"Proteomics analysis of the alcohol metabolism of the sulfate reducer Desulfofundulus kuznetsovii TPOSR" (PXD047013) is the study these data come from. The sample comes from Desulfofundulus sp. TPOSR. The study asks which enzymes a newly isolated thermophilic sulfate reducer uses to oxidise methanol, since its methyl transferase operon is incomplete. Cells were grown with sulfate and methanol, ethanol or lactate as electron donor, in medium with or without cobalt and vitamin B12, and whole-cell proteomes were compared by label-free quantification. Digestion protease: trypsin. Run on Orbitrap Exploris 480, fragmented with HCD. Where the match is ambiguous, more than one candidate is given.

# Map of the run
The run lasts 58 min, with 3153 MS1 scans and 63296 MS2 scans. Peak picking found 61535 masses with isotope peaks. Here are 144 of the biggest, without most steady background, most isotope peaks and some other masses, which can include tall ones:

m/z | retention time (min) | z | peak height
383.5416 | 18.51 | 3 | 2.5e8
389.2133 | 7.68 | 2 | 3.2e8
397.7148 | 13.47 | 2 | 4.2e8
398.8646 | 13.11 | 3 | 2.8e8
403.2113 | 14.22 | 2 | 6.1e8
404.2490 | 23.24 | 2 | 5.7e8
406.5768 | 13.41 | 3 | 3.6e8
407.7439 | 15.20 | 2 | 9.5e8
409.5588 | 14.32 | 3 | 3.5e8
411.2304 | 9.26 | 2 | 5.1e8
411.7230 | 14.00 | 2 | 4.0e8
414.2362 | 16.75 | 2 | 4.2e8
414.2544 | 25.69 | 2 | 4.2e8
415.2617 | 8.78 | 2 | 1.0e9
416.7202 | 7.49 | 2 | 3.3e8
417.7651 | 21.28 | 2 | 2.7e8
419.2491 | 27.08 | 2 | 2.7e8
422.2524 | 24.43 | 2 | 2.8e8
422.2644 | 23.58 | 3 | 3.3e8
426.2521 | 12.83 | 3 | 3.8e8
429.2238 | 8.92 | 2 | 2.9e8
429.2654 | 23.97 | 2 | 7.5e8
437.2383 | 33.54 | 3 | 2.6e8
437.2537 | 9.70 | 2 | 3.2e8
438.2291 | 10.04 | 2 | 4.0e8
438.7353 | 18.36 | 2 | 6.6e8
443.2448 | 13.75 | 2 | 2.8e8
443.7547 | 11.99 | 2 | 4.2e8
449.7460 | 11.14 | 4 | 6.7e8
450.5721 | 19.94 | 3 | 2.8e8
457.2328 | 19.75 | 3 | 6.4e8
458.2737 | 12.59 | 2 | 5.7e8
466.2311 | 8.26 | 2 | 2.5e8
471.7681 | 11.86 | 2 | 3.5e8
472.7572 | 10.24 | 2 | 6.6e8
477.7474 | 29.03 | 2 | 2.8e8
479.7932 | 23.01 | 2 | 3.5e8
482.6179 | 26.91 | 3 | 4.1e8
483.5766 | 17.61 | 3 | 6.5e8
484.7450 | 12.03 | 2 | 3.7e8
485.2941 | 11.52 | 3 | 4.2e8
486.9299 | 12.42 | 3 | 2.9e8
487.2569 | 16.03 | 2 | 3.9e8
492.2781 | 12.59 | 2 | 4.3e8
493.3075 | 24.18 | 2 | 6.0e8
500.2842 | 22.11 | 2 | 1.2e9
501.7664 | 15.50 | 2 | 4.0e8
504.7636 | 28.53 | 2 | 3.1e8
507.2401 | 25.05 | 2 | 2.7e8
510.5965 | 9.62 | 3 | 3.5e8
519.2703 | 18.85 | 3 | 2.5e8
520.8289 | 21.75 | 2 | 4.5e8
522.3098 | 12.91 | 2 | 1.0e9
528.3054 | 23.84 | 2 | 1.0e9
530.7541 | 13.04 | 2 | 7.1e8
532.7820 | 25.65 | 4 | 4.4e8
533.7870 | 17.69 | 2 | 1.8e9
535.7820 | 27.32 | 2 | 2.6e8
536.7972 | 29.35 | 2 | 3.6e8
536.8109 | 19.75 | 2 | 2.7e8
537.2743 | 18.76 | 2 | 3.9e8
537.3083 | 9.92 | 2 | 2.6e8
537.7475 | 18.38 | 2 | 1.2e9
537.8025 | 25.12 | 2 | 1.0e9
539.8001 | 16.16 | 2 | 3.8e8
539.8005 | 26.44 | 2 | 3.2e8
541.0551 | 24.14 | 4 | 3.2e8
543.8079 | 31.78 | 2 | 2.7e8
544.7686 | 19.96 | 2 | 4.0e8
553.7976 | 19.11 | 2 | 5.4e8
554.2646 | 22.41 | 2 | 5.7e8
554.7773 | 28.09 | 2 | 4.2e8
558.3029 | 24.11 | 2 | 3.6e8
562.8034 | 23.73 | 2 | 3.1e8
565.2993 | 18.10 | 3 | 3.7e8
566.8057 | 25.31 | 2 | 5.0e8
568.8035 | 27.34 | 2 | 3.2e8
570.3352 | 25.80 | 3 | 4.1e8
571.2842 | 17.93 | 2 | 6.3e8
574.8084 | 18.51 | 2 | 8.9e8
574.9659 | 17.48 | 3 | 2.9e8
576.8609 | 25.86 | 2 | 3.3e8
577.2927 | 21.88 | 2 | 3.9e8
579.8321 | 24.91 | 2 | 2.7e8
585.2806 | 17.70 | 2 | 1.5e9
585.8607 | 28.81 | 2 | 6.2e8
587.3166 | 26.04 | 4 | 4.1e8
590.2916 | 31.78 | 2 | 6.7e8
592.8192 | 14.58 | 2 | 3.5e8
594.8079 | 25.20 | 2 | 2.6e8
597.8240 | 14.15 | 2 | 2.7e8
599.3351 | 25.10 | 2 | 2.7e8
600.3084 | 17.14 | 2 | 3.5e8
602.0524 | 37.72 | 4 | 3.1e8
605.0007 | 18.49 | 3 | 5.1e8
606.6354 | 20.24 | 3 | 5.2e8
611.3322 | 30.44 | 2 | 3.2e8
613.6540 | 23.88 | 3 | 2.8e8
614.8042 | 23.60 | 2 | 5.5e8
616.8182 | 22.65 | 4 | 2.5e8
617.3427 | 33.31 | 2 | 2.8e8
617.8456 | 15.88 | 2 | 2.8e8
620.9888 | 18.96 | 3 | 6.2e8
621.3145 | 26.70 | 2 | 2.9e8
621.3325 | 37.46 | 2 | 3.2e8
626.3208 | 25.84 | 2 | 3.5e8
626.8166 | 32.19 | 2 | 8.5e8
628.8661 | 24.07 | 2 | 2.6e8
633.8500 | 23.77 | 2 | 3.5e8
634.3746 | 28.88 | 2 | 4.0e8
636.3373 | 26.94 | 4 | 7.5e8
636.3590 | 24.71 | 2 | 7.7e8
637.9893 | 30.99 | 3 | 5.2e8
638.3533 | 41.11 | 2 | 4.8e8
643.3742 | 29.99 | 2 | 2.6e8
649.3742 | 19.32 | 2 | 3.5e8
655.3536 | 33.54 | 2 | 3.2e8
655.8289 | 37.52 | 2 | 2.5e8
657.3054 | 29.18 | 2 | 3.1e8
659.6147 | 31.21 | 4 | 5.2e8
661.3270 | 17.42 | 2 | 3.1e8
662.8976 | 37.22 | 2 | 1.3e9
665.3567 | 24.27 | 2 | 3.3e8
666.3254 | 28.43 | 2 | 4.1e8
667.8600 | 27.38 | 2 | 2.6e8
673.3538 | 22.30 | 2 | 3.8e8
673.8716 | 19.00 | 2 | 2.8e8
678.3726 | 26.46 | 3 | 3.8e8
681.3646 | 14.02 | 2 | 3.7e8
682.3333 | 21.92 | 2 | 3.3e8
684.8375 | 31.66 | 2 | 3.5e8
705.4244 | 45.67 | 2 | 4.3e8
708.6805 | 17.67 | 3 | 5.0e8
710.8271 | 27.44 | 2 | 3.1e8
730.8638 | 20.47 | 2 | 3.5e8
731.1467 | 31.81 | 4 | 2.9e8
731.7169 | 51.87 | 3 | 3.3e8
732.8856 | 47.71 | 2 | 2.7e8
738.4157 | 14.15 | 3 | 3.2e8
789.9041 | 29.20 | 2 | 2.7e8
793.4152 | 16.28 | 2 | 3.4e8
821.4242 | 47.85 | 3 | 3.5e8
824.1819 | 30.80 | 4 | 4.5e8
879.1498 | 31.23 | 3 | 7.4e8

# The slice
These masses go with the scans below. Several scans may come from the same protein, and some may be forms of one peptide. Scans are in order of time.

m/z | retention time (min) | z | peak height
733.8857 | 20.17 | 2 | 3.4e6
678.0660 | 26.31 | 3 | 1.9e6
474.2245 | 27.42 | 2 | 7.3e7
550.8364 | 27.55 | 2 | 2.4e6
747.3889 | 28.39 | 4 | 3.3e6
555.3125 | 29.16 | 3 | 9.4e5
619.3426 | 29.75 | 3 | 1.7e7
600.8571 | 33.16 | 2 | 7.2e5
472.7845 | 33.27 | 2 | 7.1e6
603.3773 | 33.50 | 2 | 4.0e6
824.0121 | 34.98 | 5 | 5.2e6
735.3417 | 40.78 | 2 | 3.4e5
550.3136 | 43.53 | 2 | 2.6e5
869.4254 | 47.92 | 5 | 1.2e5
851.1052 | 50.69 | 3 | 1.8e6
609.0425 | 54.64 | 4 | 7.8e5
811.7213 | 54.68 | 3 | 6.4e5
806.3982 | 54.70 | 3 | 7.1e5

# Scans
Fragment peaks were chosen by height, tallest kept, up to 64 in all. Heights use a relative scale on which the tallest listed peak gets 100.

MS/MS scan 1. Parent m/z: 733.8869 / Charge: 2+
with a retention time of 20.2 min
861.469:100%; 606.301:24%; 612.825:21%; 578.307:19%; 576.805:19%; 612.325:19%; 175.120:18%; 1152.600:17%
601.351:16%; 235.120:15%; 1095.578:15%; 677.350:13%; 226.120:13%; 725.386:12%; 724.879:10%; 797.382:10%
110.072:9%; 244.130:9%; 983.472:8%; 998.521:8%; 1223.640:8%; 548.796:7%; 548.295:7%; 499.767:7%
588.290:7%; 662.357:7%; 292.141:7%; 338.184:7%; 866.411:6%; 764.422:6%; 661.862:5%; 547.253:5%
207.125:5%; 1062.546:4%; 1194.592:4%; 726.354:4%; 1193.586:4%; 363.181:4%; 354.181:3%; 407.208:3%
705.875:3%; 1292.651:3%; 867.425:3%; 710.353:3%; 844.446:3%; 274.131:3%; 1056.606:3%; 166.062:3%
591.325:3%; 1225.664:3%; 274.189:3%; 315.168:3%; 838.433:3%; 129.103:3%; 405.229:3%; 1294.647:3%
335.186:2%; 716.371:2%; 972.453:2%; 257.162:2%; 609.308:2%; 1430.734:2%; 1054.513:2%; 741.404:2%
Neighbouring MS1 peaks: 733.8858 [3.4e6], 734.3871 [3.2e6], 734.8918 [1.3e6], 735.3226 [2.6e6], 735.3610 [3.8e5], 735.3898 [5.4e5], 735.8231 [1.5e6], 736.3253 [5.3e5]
Peak annotations:
175.120,y1
274.189,y2
405.229,y3
601.351,y5
764.422,y6
861.469,y7
998.521,y8
499.767,y8^2
1095.578,y9
548.295,y9^2
1152.600,y10
576.805,y10^2
1223.640,y11
612.325,y11^2
661.862,y12^2
244.130,b3
315.168,b4
606.301,b7
866.411,b9
1062.546,b11
1193.586,b12
1292.651,b13
257.162,y2-NH3
844.446,y7-NH3
226.120,b3-H2O
354.181,b5-H2O
588.290,b7-H2O
578.307,a7
724.879,precursor-H2O^2
207.125,internal PH-CO
235.120,internal PH
292.141,internal GPH
363.181,internal AGPH
110.072,imm H
548.796,y9^2 13C
612.825,y11^2 13C
725.386,precursor-H2O^2 13C
1194.592,b12 13C
Peptide call: GSVAGPHPYPVMVR (99%)
Source protein: Tryptophan synthase beta chain (trpB, A0A1M6HGP1, Desulfofundulus thermosubterraneus)

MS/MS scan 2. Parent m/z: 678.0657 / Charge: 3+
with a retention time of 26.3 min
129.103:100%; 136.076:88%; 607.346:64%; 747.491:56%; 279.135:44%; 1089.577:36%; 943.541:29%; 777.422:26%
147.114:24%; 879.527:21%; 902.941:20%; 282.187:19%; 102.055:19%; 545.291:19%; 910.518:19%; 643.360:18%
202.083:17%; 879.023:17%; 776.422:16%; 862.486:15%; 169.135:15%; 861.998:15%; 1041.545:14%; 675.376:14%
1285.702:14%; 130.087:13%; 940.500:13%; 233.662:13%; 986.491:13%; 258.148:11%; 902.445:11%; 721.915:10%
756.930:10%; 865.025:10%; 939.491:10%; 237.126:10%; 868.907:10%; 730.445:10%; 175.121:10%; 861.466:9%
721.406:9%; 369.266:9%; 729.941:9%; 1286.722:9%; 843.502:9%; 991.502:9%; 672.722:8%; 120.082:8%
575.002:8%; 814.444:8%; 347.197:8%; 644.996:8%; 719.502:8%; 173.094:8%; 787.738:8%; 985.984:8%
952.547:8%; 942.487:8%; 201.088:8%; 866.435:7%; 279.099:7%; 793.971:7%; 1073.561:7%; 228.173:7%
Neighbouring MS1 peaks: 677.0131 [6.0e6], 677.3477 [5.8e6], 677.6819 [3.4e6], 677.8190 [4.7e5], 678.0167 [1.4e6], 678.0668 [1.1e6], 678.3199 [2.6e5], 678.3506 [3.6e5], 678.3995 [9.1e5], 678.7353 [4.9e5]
Peak annotations:
147.114,y1
347.197,y3
1089.577,y9
545.291,y9^2
1285.702,y11
643.360,y11^2
369.266,b3
233.662,b4^2
282.187,b5^2
747.491,b7
729.941,b13^2
793.971,b14^2
843.502,b15^2
879.023,b16^2
943.541,b17^2
129.103,y1-H2O
130.087,y1-NH3
258.148,y2-H2O
719.502,a7
102.055,imm E
120.082,imm F
730.445,b13^2 13C
879.527,b16^2 13C
Peptide call: RIVPPLAPVPFRDQVAEK (99%)
Source protein: Glycolate oxidase iron-sulfur subunit (SAMN02745219_02945, A0A1M6KQL2, Desulfofundulus thermosubterraneus)

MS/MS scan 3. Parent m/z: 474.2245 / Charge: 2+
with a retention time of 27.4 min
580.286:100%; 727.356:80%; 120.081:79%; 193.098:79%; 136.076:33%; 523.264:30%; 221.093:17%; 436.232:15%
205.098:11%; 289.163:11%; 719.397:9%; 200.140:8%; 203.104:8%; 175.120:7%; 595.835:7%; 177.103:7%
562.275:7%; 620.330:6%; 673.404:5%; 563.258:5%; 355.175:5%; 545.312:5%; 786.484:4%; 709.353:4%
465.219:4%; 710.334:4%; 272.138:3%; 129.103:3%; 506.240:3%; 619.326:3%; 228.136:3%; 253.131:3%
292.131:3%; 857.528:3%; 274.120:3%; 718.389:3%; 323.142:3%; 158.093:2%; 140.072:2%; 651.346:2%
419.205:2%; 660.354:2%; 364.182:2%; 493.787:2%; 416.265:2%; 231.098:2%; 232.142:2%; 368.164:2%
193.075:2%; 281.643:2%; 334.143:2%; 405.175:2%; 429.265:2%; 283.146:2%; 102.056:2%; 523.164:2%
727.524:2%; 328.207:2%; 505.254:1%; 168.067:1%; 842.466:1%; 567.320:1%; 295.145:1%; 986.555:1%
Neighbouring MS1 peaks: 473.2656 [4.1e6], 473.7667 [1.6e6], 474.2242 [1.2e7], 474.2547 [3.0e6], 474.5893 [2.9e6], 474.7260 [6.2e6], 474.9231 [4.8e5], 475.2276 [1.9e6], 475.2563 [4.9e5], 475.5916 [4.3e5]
Peak annotations:
175.120,y1
232.142,y2
289.163,y3
436.232,y4
523.264,y5
580.286,y6
727.356,y7
364.182,y7^2
221.093,b2
368.164,b3
158.093,y1-NH3
272.138,y3-NH3
419.205,y4-NH3
505.254,y5-H2O
506.240,y5-NH3
253.131,y5-H2O^2
562.275,y6-H2O
563.258,y6-NH3
281.643,y6-H2O^2
710.334,y7-NH3
355.175,y7-H2O^2
193.098,a2
465.219,precursor-H2O^2
177.103,internal FG-CO
205.098,internal FG
274.120,internal FGS-H2O
292.131,internal FGS
120.081,imm F
136.076,imm Y
Peptide call: GYFGSFGGR (99%)
Source protein: Tryptophan synthase beta chain (trpB, A0A1M6HGP1, Desulfofundulus thermosubterraneus)

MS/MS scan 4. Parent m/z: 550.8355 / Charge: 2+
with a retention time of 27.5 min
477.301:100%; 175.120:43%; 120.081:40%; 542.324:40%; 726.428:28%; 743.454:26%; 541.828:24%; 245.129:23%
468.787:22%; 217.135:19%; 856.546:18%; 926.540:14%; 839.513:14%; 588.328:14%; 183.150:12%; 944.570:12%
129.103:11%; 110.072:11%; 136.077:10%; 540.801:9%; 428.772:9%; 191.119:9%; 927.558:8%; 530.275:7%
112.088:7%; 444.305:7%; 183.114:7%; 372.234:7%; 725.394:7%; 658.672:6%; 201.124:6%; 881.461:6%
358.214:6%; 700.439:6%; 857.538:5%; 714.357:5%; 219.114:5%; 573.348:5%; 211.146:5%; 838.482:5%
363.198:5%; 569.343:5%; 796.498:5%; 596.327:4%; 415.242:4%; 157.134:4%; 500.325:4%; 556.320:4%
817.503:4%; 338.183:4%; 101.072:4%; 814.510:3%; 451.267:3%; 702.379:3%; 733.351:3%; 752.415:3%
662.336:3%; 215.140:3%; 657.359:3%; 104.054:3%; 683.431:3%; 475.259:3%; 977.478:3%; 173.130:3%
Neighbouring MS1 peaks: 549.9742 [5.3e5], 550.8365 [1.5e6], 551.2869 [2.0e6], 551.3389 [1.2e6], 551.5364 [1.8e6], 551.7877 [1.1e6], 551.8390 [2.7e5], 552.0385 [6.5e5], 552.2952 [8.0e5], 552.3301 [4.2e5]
Peak annotations:
175.120,y1
444.305,y3
573.348,y4
743.454,y6
372.234,y6^2
856.546,y7
428.772,y7^2
477.301,y8^2
245.129,b2
358.214,b3
657.359,b6
926.540,b8
556.320,y4-NH3
726.428,y6-NH3
839.513,y7-NH3
468.787,y8-NH3^2
217.135,a2
541.828,precursor-H2O^2
542.324,precursor-NH3^2
183.150,internal PI-CO
211.146,internal PI
112.088,imm R-NH3
120.081,imm F
Peptide call: FPIGLELRR (99%)
Source protein: Glycolate oxidase iron-sulfur subunit (SAMN02745219_02945, A0A1M6KQL2, Desulfofundulus thermosubterraneus)

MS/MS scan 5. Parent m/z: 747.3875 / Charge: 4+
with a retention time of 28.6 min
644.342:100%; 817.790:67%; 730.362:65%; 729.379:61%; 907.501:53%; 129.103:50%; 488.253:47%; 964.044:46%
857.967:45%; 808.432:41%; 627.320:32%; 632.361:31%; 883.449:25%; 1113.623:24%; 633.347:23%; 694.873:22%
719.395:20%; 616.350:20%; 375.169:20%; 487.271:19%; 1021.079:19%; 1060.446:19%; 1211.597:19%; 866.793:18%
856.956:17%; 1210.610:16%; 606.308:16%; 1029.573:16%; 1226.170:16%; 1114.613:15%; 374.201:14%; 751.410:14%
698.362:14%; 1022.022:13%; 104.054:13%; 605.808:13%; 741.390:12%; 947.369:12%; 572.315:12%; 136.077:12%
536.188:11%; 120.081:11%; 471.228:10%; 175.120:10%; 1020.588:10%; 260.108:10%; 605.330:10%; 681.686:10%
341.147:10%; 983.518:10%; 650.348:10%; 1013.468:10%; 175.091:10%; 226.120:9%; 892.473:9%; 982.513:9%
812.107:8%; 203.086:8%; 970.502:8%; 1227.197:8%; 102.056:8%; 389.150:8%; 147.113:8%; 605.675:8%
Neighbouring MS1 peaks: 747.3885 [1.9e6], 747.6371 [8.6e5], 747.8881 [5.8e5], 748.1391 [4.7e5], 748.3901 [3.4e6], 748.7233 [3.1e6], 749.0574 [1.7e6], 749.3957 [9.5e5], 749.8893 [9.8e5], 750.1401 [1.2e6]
Peak annotations:
175.120,y1
694.873,y13^2
751.410,y14^2
808.432,y15^2
857.967,y16^2
572.315,y16^3
907.501,y17^2
605.330,y17^3
964.044,y18^2
1020.588,y19^2
1113.623,y21^2
1226.170,y23^2
817.790,y23^3
866.793,y24^3
203.086,b2
260.108,b3
389.150,b4
536.188,b5
947.369,b9
1060.446,b10
175.091,a2
341.147,internal PQD
102.056,imm E
104.054,imm M
Peptide call: MAGEM[Oxidation]PQDAIIVVNLSGRGDKDVQTVAR (90%)
Source protein: Tryptophan synthase beta chain (trpB, A0A1M6HGP1, Desulfofundulus thermosubterraneus)

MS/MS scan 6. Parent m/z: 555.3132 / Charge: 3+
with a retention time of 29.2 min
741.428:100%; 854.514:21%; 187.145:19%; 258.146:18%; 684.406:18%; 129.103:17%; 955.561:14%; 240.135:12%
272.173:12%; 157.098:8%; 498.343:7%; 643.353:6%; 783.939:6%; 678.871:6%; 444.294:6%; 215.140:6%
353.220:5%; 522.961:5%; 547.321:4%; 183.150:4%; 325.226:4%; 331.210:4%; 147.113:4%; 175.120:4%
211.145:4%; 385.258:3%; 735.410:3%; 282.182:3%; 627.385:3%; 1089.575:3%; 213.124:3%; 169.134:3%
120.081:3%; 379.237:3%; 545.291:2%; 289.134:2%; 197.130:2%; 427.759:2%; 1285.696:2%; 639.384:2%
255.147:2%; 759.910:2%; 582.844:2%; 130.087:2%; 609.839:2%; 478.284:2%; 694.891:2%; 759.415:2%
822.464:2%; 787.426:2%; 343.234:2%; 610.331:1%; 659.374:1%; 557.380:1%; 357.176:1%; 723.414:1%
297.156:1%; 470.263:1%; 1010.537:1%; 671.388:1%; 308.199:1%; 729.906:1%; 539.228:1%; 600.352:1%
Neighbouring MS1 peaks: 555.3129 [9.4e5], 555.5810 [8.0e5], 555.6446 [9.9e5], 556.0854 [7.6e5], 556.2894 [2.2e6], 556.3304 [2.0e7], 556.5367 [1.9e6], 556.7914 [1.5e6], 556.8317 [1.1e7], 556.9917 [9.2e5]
Relative to scan 2, this peptide measures about 368.26 Da lighter. Shared peaks include scan 2's y1, y9, y9^2, y11 and y11^2. Moved by the same mass, divided by the ion's charge: that scan's b7 to 379.237 (b4 here), b14^2 to 609.839 (b11^2 here), b15^2 to 659.374 (b12^2 here), b16^2 to 694.891 (b13^2 here), b17^2 to 759.415 (b14^2 here).
Peak annotations:
147.113,y1
1089.575,y9
545.291,y9^2
1285.696,y11
643.353,y11^2
678.871,y12^2
735.410,y13^2
783.939,y14^2
522.961,y14^3
308.199,b3
379.237,b4
609.839,b11^2
659.374,b12^2
694.891,b13^2
759.415,b14^2
129.103,y1-H2O
130.087,y1-NH3
258.146,y2-H2O
120.081,imm F
759.910,b14^2 13C
Peptide call: PPLAPVPFRDQVAEK (99%)
Source protein: Glycolate oxidase iron-sulfur subunit (SAMN02745219_02945, A0A1M6KQL2, Desulfofundulus thermosubterraneus)

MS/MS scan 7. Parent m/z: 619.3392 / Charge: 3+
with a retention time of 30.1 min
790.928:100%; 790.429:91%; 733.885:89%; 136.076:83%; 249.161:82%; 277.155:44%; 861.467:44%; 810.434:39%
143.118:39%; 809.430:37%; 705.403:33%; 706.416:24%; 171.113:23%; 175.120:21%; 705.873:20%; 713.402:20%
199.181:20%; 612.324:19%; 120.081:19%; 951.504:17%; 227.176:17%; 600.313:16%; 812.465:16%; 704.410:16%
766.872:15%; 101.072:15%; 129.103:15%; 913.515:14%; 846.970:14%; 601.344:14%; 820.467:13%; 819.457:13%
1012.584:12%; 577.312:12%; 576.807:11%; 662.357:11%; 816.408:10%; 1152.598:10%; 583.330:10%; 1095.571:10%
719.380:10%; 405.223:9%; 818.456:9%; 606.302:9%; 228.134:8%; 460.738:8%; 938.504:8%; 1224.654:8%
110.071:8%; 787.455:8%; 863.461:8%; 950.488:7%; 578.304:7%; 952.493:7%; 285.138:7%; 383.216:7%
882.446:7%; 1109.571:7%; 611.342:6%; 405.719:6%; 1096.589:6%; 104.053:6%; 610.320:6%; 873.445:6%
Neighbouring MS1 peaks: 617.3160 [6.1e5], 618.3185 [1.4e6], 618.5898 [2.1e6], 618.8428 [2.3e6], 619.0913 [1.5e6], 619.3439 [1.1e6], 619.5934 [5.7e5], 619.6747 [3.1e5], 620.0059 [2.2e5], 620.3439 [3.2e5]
Compared with scan 1, this peptide measures about 389.24 Da heavier. Shared peaks include scan 1's y1, y3, y5, y7, y9, y10, y10^2 and y11^2. Shifted by that mass: that scan's b4 to 704.410 (b7 here).
Peak annotations:
175.120,y1
405.223,y3
601.344,y5
861.467,y7
1095.571,y9
1152.598,y10
576.807,y10^2
612.324,y11^2
733.885,y14^2
790.429,y15^2
846.970,y16^2
277.155,b2
704.410,b7
249.161,a2
143.118,internal IG-CO
171.113,internal IG
199.181,internal LI-CO
227.176,internal LI
228.134,internal VAG
104.053,imm M
110.071,imm H
136.076,imm Y
577.312,y10^2 13C
790.928,y15^2 13C
Peptide call: YLIGSVAGPHPYPVMVR (99%)
Source protein: Tryptophan synthase beta chain (trpB, A0A1M6HGP1, Desulfofundulus thermosubterraneus)

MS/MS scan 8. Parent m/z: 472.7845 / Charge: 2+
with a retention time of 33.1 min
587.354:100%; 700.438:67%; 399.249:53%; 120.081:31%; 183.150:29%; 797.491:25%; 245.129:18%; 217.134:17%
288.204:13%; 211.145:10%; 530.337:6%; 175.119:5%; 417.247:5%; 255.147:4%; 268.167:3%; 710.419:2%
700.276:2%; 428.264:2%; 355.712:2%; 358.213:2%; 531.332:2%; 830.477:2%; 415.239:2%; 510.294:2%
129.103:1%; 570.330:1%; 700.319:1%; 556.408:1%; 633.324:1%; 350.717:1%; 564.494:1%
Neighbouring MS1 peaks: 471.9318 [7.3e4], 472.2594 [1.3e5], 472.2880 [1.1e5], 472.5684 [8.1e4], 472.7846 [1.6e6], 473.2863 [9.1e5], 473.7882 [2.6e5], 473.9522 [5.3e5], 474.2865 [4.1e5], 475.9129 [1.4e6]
Against scan 4, the neutral mass is about 156.10 Da lighter. Shared peaks include scan 4's b2, b3 and y1. Moved by the same mass, divided by the ion's charge: that scan's y3 to 288.204 (y2 here), y4 to 417.247 (y3 here), y6 to 587.354 (y5 here), y7 to 700.438 (y6 here), y8^2 to 399.249 (y7^2 here).
Peak annotations:
175.119,y1
288.204,y2
417.247,y3
587.354,y5
700.438,y6
797.491,y7
399.249,y7^2
245.129,b2
358.213,b3
415.239,b4
570.330,y5-NH3
217.134,a2
183.150,internal PI-CO
211.145,internal PI
268.167,internal PIG
510.294,internal PIGLE
120.081,imm F
Peptide call: FPIGLELR (99%)
Source protein: Glycolate oxidase iron-sulfur subunit (SAMN02745219_02945, A0A1M6KQL2, Desulfofundulus thermosubterraneus)

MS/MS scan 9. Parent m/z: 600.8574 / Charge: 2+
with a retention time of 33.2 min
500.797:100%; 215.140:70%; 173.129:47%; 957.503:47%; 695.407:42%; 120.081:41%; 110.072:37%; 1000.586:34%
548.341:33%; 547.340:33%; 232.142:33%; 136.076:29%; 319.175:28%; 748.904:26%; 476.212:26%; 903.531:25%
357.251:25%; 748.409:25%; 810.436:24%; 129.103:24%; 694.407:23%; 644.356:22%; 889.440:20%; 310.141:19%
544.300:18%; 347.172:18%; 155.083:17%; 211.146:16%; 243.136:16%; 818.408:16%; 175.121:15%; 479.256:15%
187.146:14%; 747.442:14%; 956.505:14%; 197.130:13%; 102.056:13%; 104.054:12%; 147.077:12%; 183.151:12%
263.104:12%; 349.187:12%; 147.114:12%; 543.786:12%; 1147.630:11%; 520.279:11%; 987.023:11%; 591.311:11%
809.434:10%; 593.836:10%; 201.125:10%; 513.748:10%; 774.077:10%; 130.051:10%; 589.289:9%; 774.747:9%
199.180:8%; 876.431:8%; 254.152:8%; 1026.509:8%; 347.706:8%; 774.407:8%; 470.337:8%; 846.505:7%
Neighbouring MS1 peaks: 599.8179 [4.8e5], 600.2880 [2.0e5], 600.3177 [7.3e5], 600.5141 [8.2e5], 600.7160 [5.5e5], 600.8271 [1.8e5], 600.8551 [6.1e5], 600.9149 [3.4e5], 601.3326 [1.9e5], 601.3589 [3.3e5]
Peak annotations:
147.114,y1
357.251,y3
470.337,y4
747.442,y6
846.505,y7
903.531,y8
1000.586,y9
500.797,y9^2
201.125,b2
129.103,y1-H2O
173.129,a2
254.152,internal PGV
136.076,imm Y
Peptide call: SIPGVNYLPLK (98%)
Source protein: Glycolate oxidase iron-sulfur subunit (SAMN02745219_02945, A0A1M6KQL2, Desulfofundulus thermosubterraneus)
Looks chimeric with: KGYPISGLDRVPPDVMVFHAGTALEDGR [z=5] - y1 175.121, y2 232.142, y3 347.172, b3 349.187, y4 476.212, y8 818.408, y9 889.440

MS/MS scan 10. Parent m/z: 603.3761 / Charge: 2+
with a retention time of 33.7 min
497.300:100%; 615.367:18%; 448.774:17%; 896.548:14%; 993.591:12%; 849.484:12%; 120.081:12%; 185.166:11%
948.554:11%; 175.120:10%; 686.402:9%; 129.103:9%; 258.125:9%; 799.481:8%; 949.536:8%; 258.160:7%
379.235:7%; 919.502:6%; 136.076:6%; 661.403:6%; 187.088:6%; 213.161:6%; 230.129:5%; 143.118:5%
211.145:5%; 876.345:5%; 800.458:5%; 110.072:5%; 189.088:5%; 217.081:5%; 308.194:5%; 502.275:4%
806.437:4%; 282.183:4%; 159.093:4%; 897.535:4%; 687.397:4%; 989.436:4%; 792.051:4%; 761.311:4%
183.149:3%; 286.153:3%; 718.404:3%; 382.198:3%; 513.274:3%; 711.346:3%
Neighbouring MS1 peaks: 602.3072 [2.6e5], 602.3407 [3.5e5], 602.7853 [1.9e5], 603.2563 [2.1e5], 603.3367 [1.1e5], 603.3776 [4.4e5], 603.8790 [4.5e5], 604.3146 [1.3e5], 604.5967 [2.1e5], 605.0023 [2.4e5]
Peak annotations:
175.120,y1
615.367,y5
686.402,y6
799.481,y7
896.548,y8
448.774,y8^2
993.591,y9
497.300,y9^2
213.161,b2
185.166,a2
183.149,internal PL-CO
211.145,internal PL
282.183,internal PLA
379.235,internal PPLA
120.081,imm F
Peptide call: IVPPLAPVPFR (99%)
Source protein: Glycolate oxidase iron-sulfur subunit (SAMN02745219_02945, A0A1M6KQL2, Desulfofundulus thermosubterraneus)

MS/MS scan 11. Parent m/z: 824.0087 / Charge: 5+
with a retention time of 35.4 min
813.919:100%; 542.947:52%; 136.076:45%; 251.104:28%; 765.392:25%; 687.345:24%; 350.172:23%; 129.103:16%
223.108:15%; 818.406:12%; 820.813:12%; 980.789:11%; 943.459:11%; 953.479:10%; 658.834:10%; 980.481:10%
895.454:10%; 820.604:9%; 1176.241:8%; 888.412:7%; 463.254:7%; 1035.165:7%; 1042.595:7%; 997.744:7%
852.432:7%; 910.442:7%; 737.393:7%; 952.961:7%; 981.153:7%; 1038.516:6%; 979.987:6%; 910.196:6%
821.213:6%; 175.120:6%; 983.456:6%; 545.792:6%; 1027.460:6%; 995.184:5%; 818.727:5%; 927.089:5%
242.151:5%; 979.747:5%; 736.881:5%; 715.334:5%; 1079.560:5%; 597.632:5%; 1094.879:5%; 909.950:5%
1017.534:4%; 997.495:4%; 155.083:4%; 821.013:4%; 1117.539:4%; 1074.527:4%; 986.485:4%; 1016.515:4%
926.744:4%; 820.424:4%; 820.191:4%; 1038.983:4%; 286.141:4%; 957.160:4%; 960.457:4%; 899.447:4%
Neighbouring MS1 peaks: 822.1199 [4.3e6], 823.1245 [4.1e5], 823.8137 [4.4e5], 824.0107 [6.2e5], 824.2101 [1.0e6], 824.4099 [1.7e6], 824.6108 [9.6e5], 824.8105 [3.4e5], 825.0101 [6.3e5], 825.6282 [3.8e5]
Peak annotations:
175.120,y1
545.792,y9^2
658.834,y11^2
687.345,y12^2
736.881,y13^2
765.392,y14^2
813.919,y15^2
542.947,y15^3
895.454,y16^2
952.961,y17^2
251.104,b2
350.172,b3
463.254,b4
1176.241,b33^3
223.108,a2
820.604,precursor-NH3^5
155.083,internal PG
242.151,internal LQ
286.141,internal GLD
136.076,imm Y
Peptide call: SYVLQDEDGQINLAHSISAGLDYPGVGPEHSYLKETGR (90%)
Source protein: Tryptophan synthase beta chain (trpB, A0A1M6HGP1, Desulfofundulus thermosubterraneus)

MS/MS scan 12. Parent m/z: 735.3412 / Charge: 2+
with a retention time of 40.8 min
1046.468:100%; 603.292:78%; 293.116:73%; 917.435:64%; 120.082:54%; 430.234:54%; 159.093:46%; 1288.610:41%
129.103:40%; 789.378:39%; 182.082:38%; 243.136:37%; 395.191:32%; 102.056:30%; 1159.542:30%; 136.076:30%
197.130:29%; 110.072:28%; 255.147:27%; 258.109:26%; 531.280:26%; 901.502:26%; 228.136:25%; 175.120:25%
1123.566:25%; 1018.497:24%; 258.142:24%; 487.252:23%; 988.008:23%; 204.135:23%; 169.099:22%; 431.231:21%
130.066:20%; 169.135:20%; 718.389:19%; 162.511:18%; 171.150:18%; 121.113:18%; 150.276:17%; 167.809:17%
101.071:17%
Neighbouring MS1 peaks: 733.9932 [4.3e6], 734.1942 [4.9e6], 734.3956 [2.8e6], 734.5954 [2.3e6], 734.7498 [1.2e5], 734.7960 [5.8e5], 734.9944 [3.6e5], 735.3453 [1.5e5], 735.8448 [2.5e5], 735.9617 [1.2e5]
Peak annotations:
182.082,y1
603.292,b5
789.378,b6
395.191,b6^2
917.435,b7
1046.468,b8
1159.542,b9
1288.610,b10
293.116,y2-H2O
243.136,internal EL
258.109,internal QE
101.071,imm Q
102.056,imm E
120.082,imm F
136.076,imm Y
159.093,imm W
Peptide call: RDPSFWQELEY (99%)
Source protein: Tryptophan synthase beta chain (trpB, A0A1M6HGP1, Desulfofundulus thermosubterraneus)

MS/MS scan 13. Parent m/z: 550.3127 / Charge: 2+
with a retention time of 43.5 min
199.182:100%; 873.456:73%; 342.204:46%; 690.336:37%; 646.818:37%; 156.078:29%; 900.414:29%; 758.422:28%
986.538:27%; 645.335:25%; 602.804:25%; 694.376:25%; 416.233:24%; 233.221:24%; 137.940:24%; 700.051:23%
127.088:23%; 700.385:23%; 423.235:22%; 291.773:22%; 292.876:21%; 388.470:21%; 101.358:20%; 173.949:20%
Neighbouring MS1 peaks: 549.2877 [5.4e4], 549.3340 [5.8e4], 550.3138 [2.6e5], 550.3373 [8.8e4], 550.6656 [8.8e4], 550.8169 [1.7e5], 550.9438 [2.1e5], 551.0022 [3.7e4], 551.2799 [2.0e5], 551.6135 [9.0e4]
Peak annotations:
156.078,y1
416.233,y3
645.335,y5
758.422,y6
873.456,y7
986.538,y8
342.204,b3
199.182,a2
Peptide call: ILDITQFLH (99%)
Source protein: Glycolate oxidase iron-sulfur subunit (SAMN02745219_02945, A0A1M6KQL2, Desulfofundulus thermosubterraneus)

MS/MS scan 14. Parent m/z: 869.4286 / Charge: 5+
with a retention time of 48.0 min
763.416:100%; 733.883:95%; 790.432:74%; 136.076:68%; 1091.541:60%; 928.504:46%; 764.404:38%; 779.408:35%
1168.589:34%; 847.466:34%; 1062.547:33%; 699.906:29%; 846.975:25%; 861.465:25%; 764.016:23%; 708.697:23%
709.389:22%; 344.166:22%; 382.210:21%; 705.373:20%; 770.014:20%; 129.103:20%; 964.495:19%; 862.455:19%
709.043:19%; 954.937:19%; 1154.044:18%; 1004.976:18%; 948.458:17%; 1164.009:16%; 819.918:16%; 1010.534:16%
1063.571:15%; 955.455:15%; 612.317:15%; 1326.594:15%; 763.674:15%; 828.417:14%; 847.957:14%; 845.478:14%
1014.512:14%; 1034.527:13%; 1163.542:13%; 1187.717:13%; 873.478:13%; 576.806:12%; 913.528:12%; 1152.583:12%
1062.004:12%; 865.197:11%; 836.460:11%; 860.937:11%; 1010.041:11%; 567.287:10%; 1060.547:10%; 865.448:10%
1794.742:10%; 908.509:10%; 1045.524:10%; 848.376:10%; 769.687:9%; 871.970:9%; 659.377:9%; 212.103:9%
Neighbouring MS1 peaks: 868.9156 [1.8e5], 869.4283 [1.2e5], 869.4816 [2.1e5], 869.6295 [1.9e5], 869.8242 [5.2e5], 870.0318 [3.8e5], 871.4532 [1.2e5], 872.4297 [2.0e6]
Against scan 7, the neutral mass is about 2487.11 Da heavier. Recurring here: scan 7's y7, y10, y10^2, y11^2, y14^2, y15^2 and y16^2.
Peak annotations:
764.404,y6
861.465,y7
1152.583,y10
576.806,y10^2
612.317,y11^2
705.373,y13^2
733.883,y14^2
790.432,y15^2
846.975,y16^2
928.504,y17^2
1010.041,y18^2
1060.547,y19^2
1168.589,y21^2
779.408,y21^3
954.937,b16^2
1154.044,b20-H2O^2
136.076,imm Y
1010.534,y18^2 13C
Peptide call: TLKDAM[Oxidation]NEAM[Oxidation]RDWVTNVDTTYYLIGSVAGPHPYPVMVR (90%)
Source protein: Tryptophan synthase beta chain (trpB, A0A1M6HGP1, Desulfofundulus thermosubterraneus)

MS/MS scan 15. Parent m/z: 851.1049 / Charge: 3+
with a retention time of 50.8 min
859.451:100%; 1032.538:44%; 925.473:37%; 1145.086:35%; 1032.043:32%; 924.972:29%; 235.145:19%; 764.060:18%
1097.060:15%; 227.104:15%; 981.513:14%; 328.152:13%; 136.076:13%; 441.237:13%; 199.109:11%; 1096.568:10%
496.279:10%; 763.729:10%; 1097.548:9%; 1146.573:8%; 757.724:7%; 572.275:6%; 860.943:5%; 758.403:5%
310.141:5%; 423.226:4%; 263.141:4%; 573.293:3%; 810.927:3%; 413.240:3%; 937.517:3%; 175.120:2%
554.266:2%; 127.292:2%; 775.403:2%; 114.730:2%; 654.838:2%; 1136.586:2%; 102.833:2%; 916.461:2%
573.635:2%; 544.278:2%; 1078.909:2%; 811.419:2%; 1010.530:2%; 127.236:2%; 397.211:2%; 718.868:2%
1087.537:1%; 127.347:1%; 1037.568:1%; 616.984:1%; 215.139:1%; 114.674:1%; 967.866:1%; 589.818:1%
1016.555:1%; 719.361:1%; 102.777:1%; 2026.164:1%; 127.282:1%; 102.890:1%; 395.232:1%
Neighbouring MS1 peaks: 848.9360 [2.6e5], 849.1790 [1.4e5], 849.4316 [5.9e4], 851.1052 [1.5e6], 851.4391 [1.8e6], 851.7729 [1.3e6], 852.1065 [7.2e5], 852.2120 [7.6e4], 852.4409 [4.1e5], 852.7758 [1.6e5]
Peak annotations:
175.120,y1
589.818,y10^2
718.868,y12^2
775.403,y13^2
810.927,y14^2
859.451,y15^2
924.972,y16^2
981.513,y17^2
1032.043,y18^2
1096.568,y19^2
1145.086,y20^2
763.729,y20^3
263.141,b2
916.461,y16-NH3^2
1136.586,y20-NH3^2
572.275,b5-H2O
235.145,a2
199.109,internal PE-CO
215.139,internal TL
227.104,internal PE
310.141,internal PET-H2O
328.152,internal PET
441.237,internal PETL
136.076,imm Y
764.060,y20^3 13C
925.473,y16^2 13C
1032.538,y18^2 13C
1097.060,y19^2 13C
Peptide call: YVPETLMPALEELTAAYQEARR (99%)
Source protein: Tryptophan synthase beta chain (trpB, A0A1M6HGP1, Desulfofundulus thermosubterraneus)

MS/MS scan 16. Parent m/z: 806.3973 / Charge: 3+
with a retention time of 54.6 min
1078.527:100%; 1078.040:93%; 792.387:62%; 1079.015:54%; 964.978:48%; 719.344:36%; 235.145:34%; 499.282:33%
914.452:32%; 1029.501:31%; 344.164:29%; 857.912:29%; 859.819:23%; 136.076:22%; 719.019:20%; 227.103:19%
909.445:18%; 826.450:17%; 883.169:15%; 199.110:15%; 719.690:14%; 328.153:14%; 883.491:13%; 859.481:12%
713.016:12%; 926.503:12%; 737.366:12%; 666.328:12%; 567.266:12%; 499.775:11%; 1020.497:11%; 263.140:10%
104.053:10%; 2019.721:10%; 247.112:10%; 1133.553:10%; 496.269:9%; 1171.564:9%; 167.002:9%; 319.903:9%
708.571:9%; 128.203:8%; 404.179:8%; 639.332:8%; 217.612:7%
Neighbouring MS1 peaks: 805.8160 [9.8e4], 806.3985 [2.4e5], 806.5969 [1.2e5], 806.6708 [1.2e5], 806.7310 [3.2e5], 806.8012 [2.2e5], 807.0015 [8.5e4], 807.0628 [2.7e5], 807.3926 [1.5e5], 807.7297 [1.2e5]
Peak annotations:
666.328,y5
737.366,y6
909.445,y8
792.387,y14^2
857.912,y15^2
914.452,y16^2
964.978,y17^2
1029.501,y18^2
1078.040,y19^2
719.019,y19^3
263.140,b2
719.344,y6-H2O
1133.553,y10-H2O
1020.497,y18-H2O^2
235.145,a2
199.110,internal PE-CO
227.103,internal PE
328.153,internal PET
104.053,imm M
136.076,imm Y
Peptide call: YVPETLMPALEELTAAYQEAR, carrying a sodium ion in place of a proton (+21.982 Da) at an undetermined site (40%)
Source protein: Tryptophan synthase beta chain (trpB, A0A1M6HGP1, Desulfofundulus thermosubterraneus), if the peptide is right

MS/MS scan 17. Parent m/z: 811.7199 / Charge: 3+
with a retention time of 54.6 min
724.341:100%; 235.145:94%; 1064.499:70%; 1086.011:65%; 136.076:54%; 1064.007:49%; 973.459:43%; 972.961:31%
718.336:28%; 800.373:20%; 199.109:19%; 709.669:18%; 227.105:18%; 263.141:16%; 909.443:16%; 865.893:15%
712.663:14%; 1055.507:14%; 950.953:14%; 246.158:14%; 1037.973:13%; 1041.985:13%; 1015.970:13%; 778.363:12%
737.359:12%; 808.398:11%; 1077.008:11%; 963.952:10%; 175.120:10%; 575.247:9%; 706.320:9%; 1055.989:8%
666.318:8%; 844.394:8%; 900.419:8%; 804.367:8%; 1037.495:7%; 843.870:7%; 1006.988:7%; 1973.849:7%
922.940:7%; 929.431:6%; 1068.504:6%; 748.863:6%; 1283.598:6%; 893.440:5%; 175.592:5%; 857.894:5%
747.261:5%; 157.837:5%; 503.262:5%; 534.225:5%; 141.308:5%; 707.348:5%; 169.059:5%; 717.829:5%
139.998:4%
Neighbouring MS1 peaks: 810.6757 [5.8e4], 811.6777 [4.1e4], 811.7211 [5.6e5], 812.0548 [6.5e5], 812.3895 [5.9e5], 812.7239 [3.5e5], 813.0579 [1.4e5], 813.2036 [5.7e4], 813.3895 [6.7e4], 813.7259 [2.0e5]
Compared with scan 15, the neutral mass is about 118.16 Da lighter. Recurring here: scan 15's b2 and y1. Shifted by that mass, divided by the ion's charge: that scan's y15^2 to 800.373 (y14^2 here), y16^2 to 865.893 (y15^2 here), y18^2 to 972.961 (y17^2 here), y19^2 to 1037.495 (y18^2 here), y20^2 to 1086.011 (y19^2 here).
Peak annotations:
175.120,y1
246.158,y2
503.262,y4
666.318,y5
737.359,y6
808.398,y7
909.443,y8
800.373,y14^2
865.893,y15^2
972.961,y17^2
1037.495,y18^2
1086.011,y19^2
724.341,y19^3
263.141,b2
963.952,y17-H2O^2
1077.008,y19-H2O^2
235.145,a2
199.109,internal PE-CO
227.105,internal PE
136.076,imm Y
973.459,y17^2 13C
Peptide call: YVPETLMPALEELTAAYQEAR plus a calcium ion in place of two protons (+37.947 Da), site not determined (90%)
Source protein: Tryptophan synthase beta chain (trpB, A0A1M6HGP1, Desulfofundulus thermosubterraneus)

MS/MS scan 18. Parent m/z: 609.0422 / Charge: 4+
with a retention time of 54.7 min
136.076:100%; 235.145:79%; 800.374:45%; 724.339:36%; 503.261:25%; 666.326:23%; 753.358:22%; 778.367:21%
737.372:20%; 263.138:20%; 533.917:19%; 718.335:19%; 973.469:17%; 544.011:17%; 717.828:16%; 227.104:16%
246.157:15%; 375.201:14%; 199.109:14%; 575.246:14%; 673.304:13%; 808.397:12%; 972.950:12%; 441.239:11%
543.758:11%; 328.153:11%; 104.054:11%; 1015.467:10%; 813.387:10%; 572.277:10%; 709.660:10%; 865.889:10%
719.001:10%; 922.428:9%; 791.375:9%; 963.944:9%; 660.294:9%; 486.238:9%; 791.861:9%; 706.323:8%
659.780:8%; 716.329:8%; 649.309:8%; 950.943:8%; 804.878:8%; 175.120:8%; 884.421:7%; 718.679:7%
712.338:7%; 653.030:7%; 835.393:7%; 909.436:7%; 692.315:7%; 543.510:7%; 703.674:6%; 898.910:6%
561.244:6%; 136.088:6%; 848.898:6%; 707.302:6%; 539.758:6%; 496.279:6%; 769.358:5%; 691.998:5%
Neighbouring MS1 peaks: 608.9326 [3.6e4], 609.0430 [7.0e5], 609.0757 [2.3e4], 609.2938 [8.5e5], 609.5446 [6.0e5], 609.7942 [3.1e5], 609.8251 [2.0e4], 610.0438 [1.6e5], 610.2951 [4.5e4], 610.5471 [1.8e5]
The same neutral mass as scan 17, in a different charge state and at about the same time. The peaks in common include scan 17's y4, y5, y6, y7, y8, y14^2, y15^2 and y17^2.
Peak annotations:
175.120,y1
246.157,y2
375.201,y3
503.261,y4
666.326,y5
737.372,y6
808.397,y7
909.436,y8
659.780,y11^2
716.329,y12^2
800.374,y14^2
865.889,y15^2
922.428,y16^2
972.950,y17^2
543.510,y19^4
263.138,b2
486.238,y4-NH3
791.375,y7-NH3
791.861,y14-NH3^2
963.944,y17-H2O^2
572.277,b5-H2O
235.145,a2
199.109,internal PE-CO
227.104,internal PE
328.153,internal PET
441.239,internal PETL
104.054,imm M
136.076,imm Y
543.758,y19^4 13C
544.011,y19^4 13C2
Peptide call: YVPETLMPALEELTAAYQEAR and a calcium ion in place of two protons (+37.947 Da), position not fixed by the fragments (90%)
Source protein: Tryptophan synthase beta chain (trpB, A0A1M6HGP1, Desulfofundulus thermosubterraneus)

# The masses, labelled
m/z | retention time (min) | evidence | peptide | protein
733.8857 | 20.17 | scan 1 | GSVAGPHPYPVMVR | trpB
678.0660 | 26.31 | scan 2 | RIVPPLAPVPFRDQVAEK | Glycolate oxidase iron-sulfur subunit (A0A1M6KQL2)
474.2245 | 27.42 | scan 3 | GYFGSFGGR | trpB
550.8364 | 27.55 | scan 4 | FPIGLELRR | Glycolate oxidase iron-sulfur subunit (A0A1M6KQL2)
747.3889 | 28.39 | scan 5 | MAGEM[Oxidation]PQDAIIVVNLSGRGDKDVQTVAR | trpB
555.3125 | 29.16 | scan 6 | PPLAPVPFRDQVAEK | Glycolate oxidase iron-sulfur subunit (A0A1M6KQL2)
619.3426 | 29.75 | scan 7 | YLIGSVAGPHPYPVMVR | trpB
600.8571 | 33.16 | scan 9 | SIPGVNYLPLK | Glycolate oxidase iron-sulfur subunit (A0A1M6KQL2)
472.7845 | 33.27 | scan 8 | FPIGLELR | Glycolate oxidase iron-sulfur subunit (A0A1M6KQL2)
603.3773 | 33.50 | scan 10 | IVPPLAPVPFR | Glycolate oxidase iron-sulfur subunit (A0A1M6KQL2)
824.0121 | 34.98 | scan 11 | SYVLQDEDGQINLAHSISAGLDYPGVGPEHSYLKETGR | trpB
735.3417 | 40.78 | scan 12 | RDPSFWQELEY | trpB
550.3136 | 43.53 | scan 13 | ILDITQFLH | Glycolate oxidase iron-sulfur subunit (A0A1M6KQL2)
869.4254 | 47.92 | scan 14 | TLKDAM[Oxidation]NEAM[Oxidation]RDWVTNVDTTYYLIGSVAGPHPYPVMVR | trpB
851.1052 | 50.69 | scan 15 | YVPETLMPALEELTAAYQEARR | trpB
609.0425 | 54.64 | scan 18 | YVPETLMPALEELTAAYQEAR + a calcium ion in place of two protons (+37.947 Da) (site open) | trpB
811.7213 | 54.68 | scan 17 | YVPETLMPALEELTAAYQEAR with a calcium ion in place of two protons (+37.947 Da) (unlocalised) | trpB
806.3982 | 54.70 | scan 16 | YVPETLMPALEELTAAYQEAR, carrying a sodium ion in place of a proton (+21.982 Da) at an undetermined site (only a guess) | trpB, if the peptide is right

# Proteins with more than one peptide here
- Scans 1, 3, 5, 7, 11, 12, 14, 15, 17 and 18: 9 peptides of Tryptophan synthase beta chain (trpB, A0A1M6HGP1, Desulfofundulus thermosubterraneus). These scans cover residues 8-48, 167-204, 286-323 and 363-390 of its 396 residues. Scan 16 may belong here too.
- Scans 2, 4, 6, 8, 9, 10 and 13: 7 peptides of Glycolate oxidase iron-sulfur subunit (SAMN02745219_02945, A0A1M6KQL2, Desulfofundulus thermosubterraneus). These scans cover residues 145-170, 287-295 and 335-345 of its 422 residues.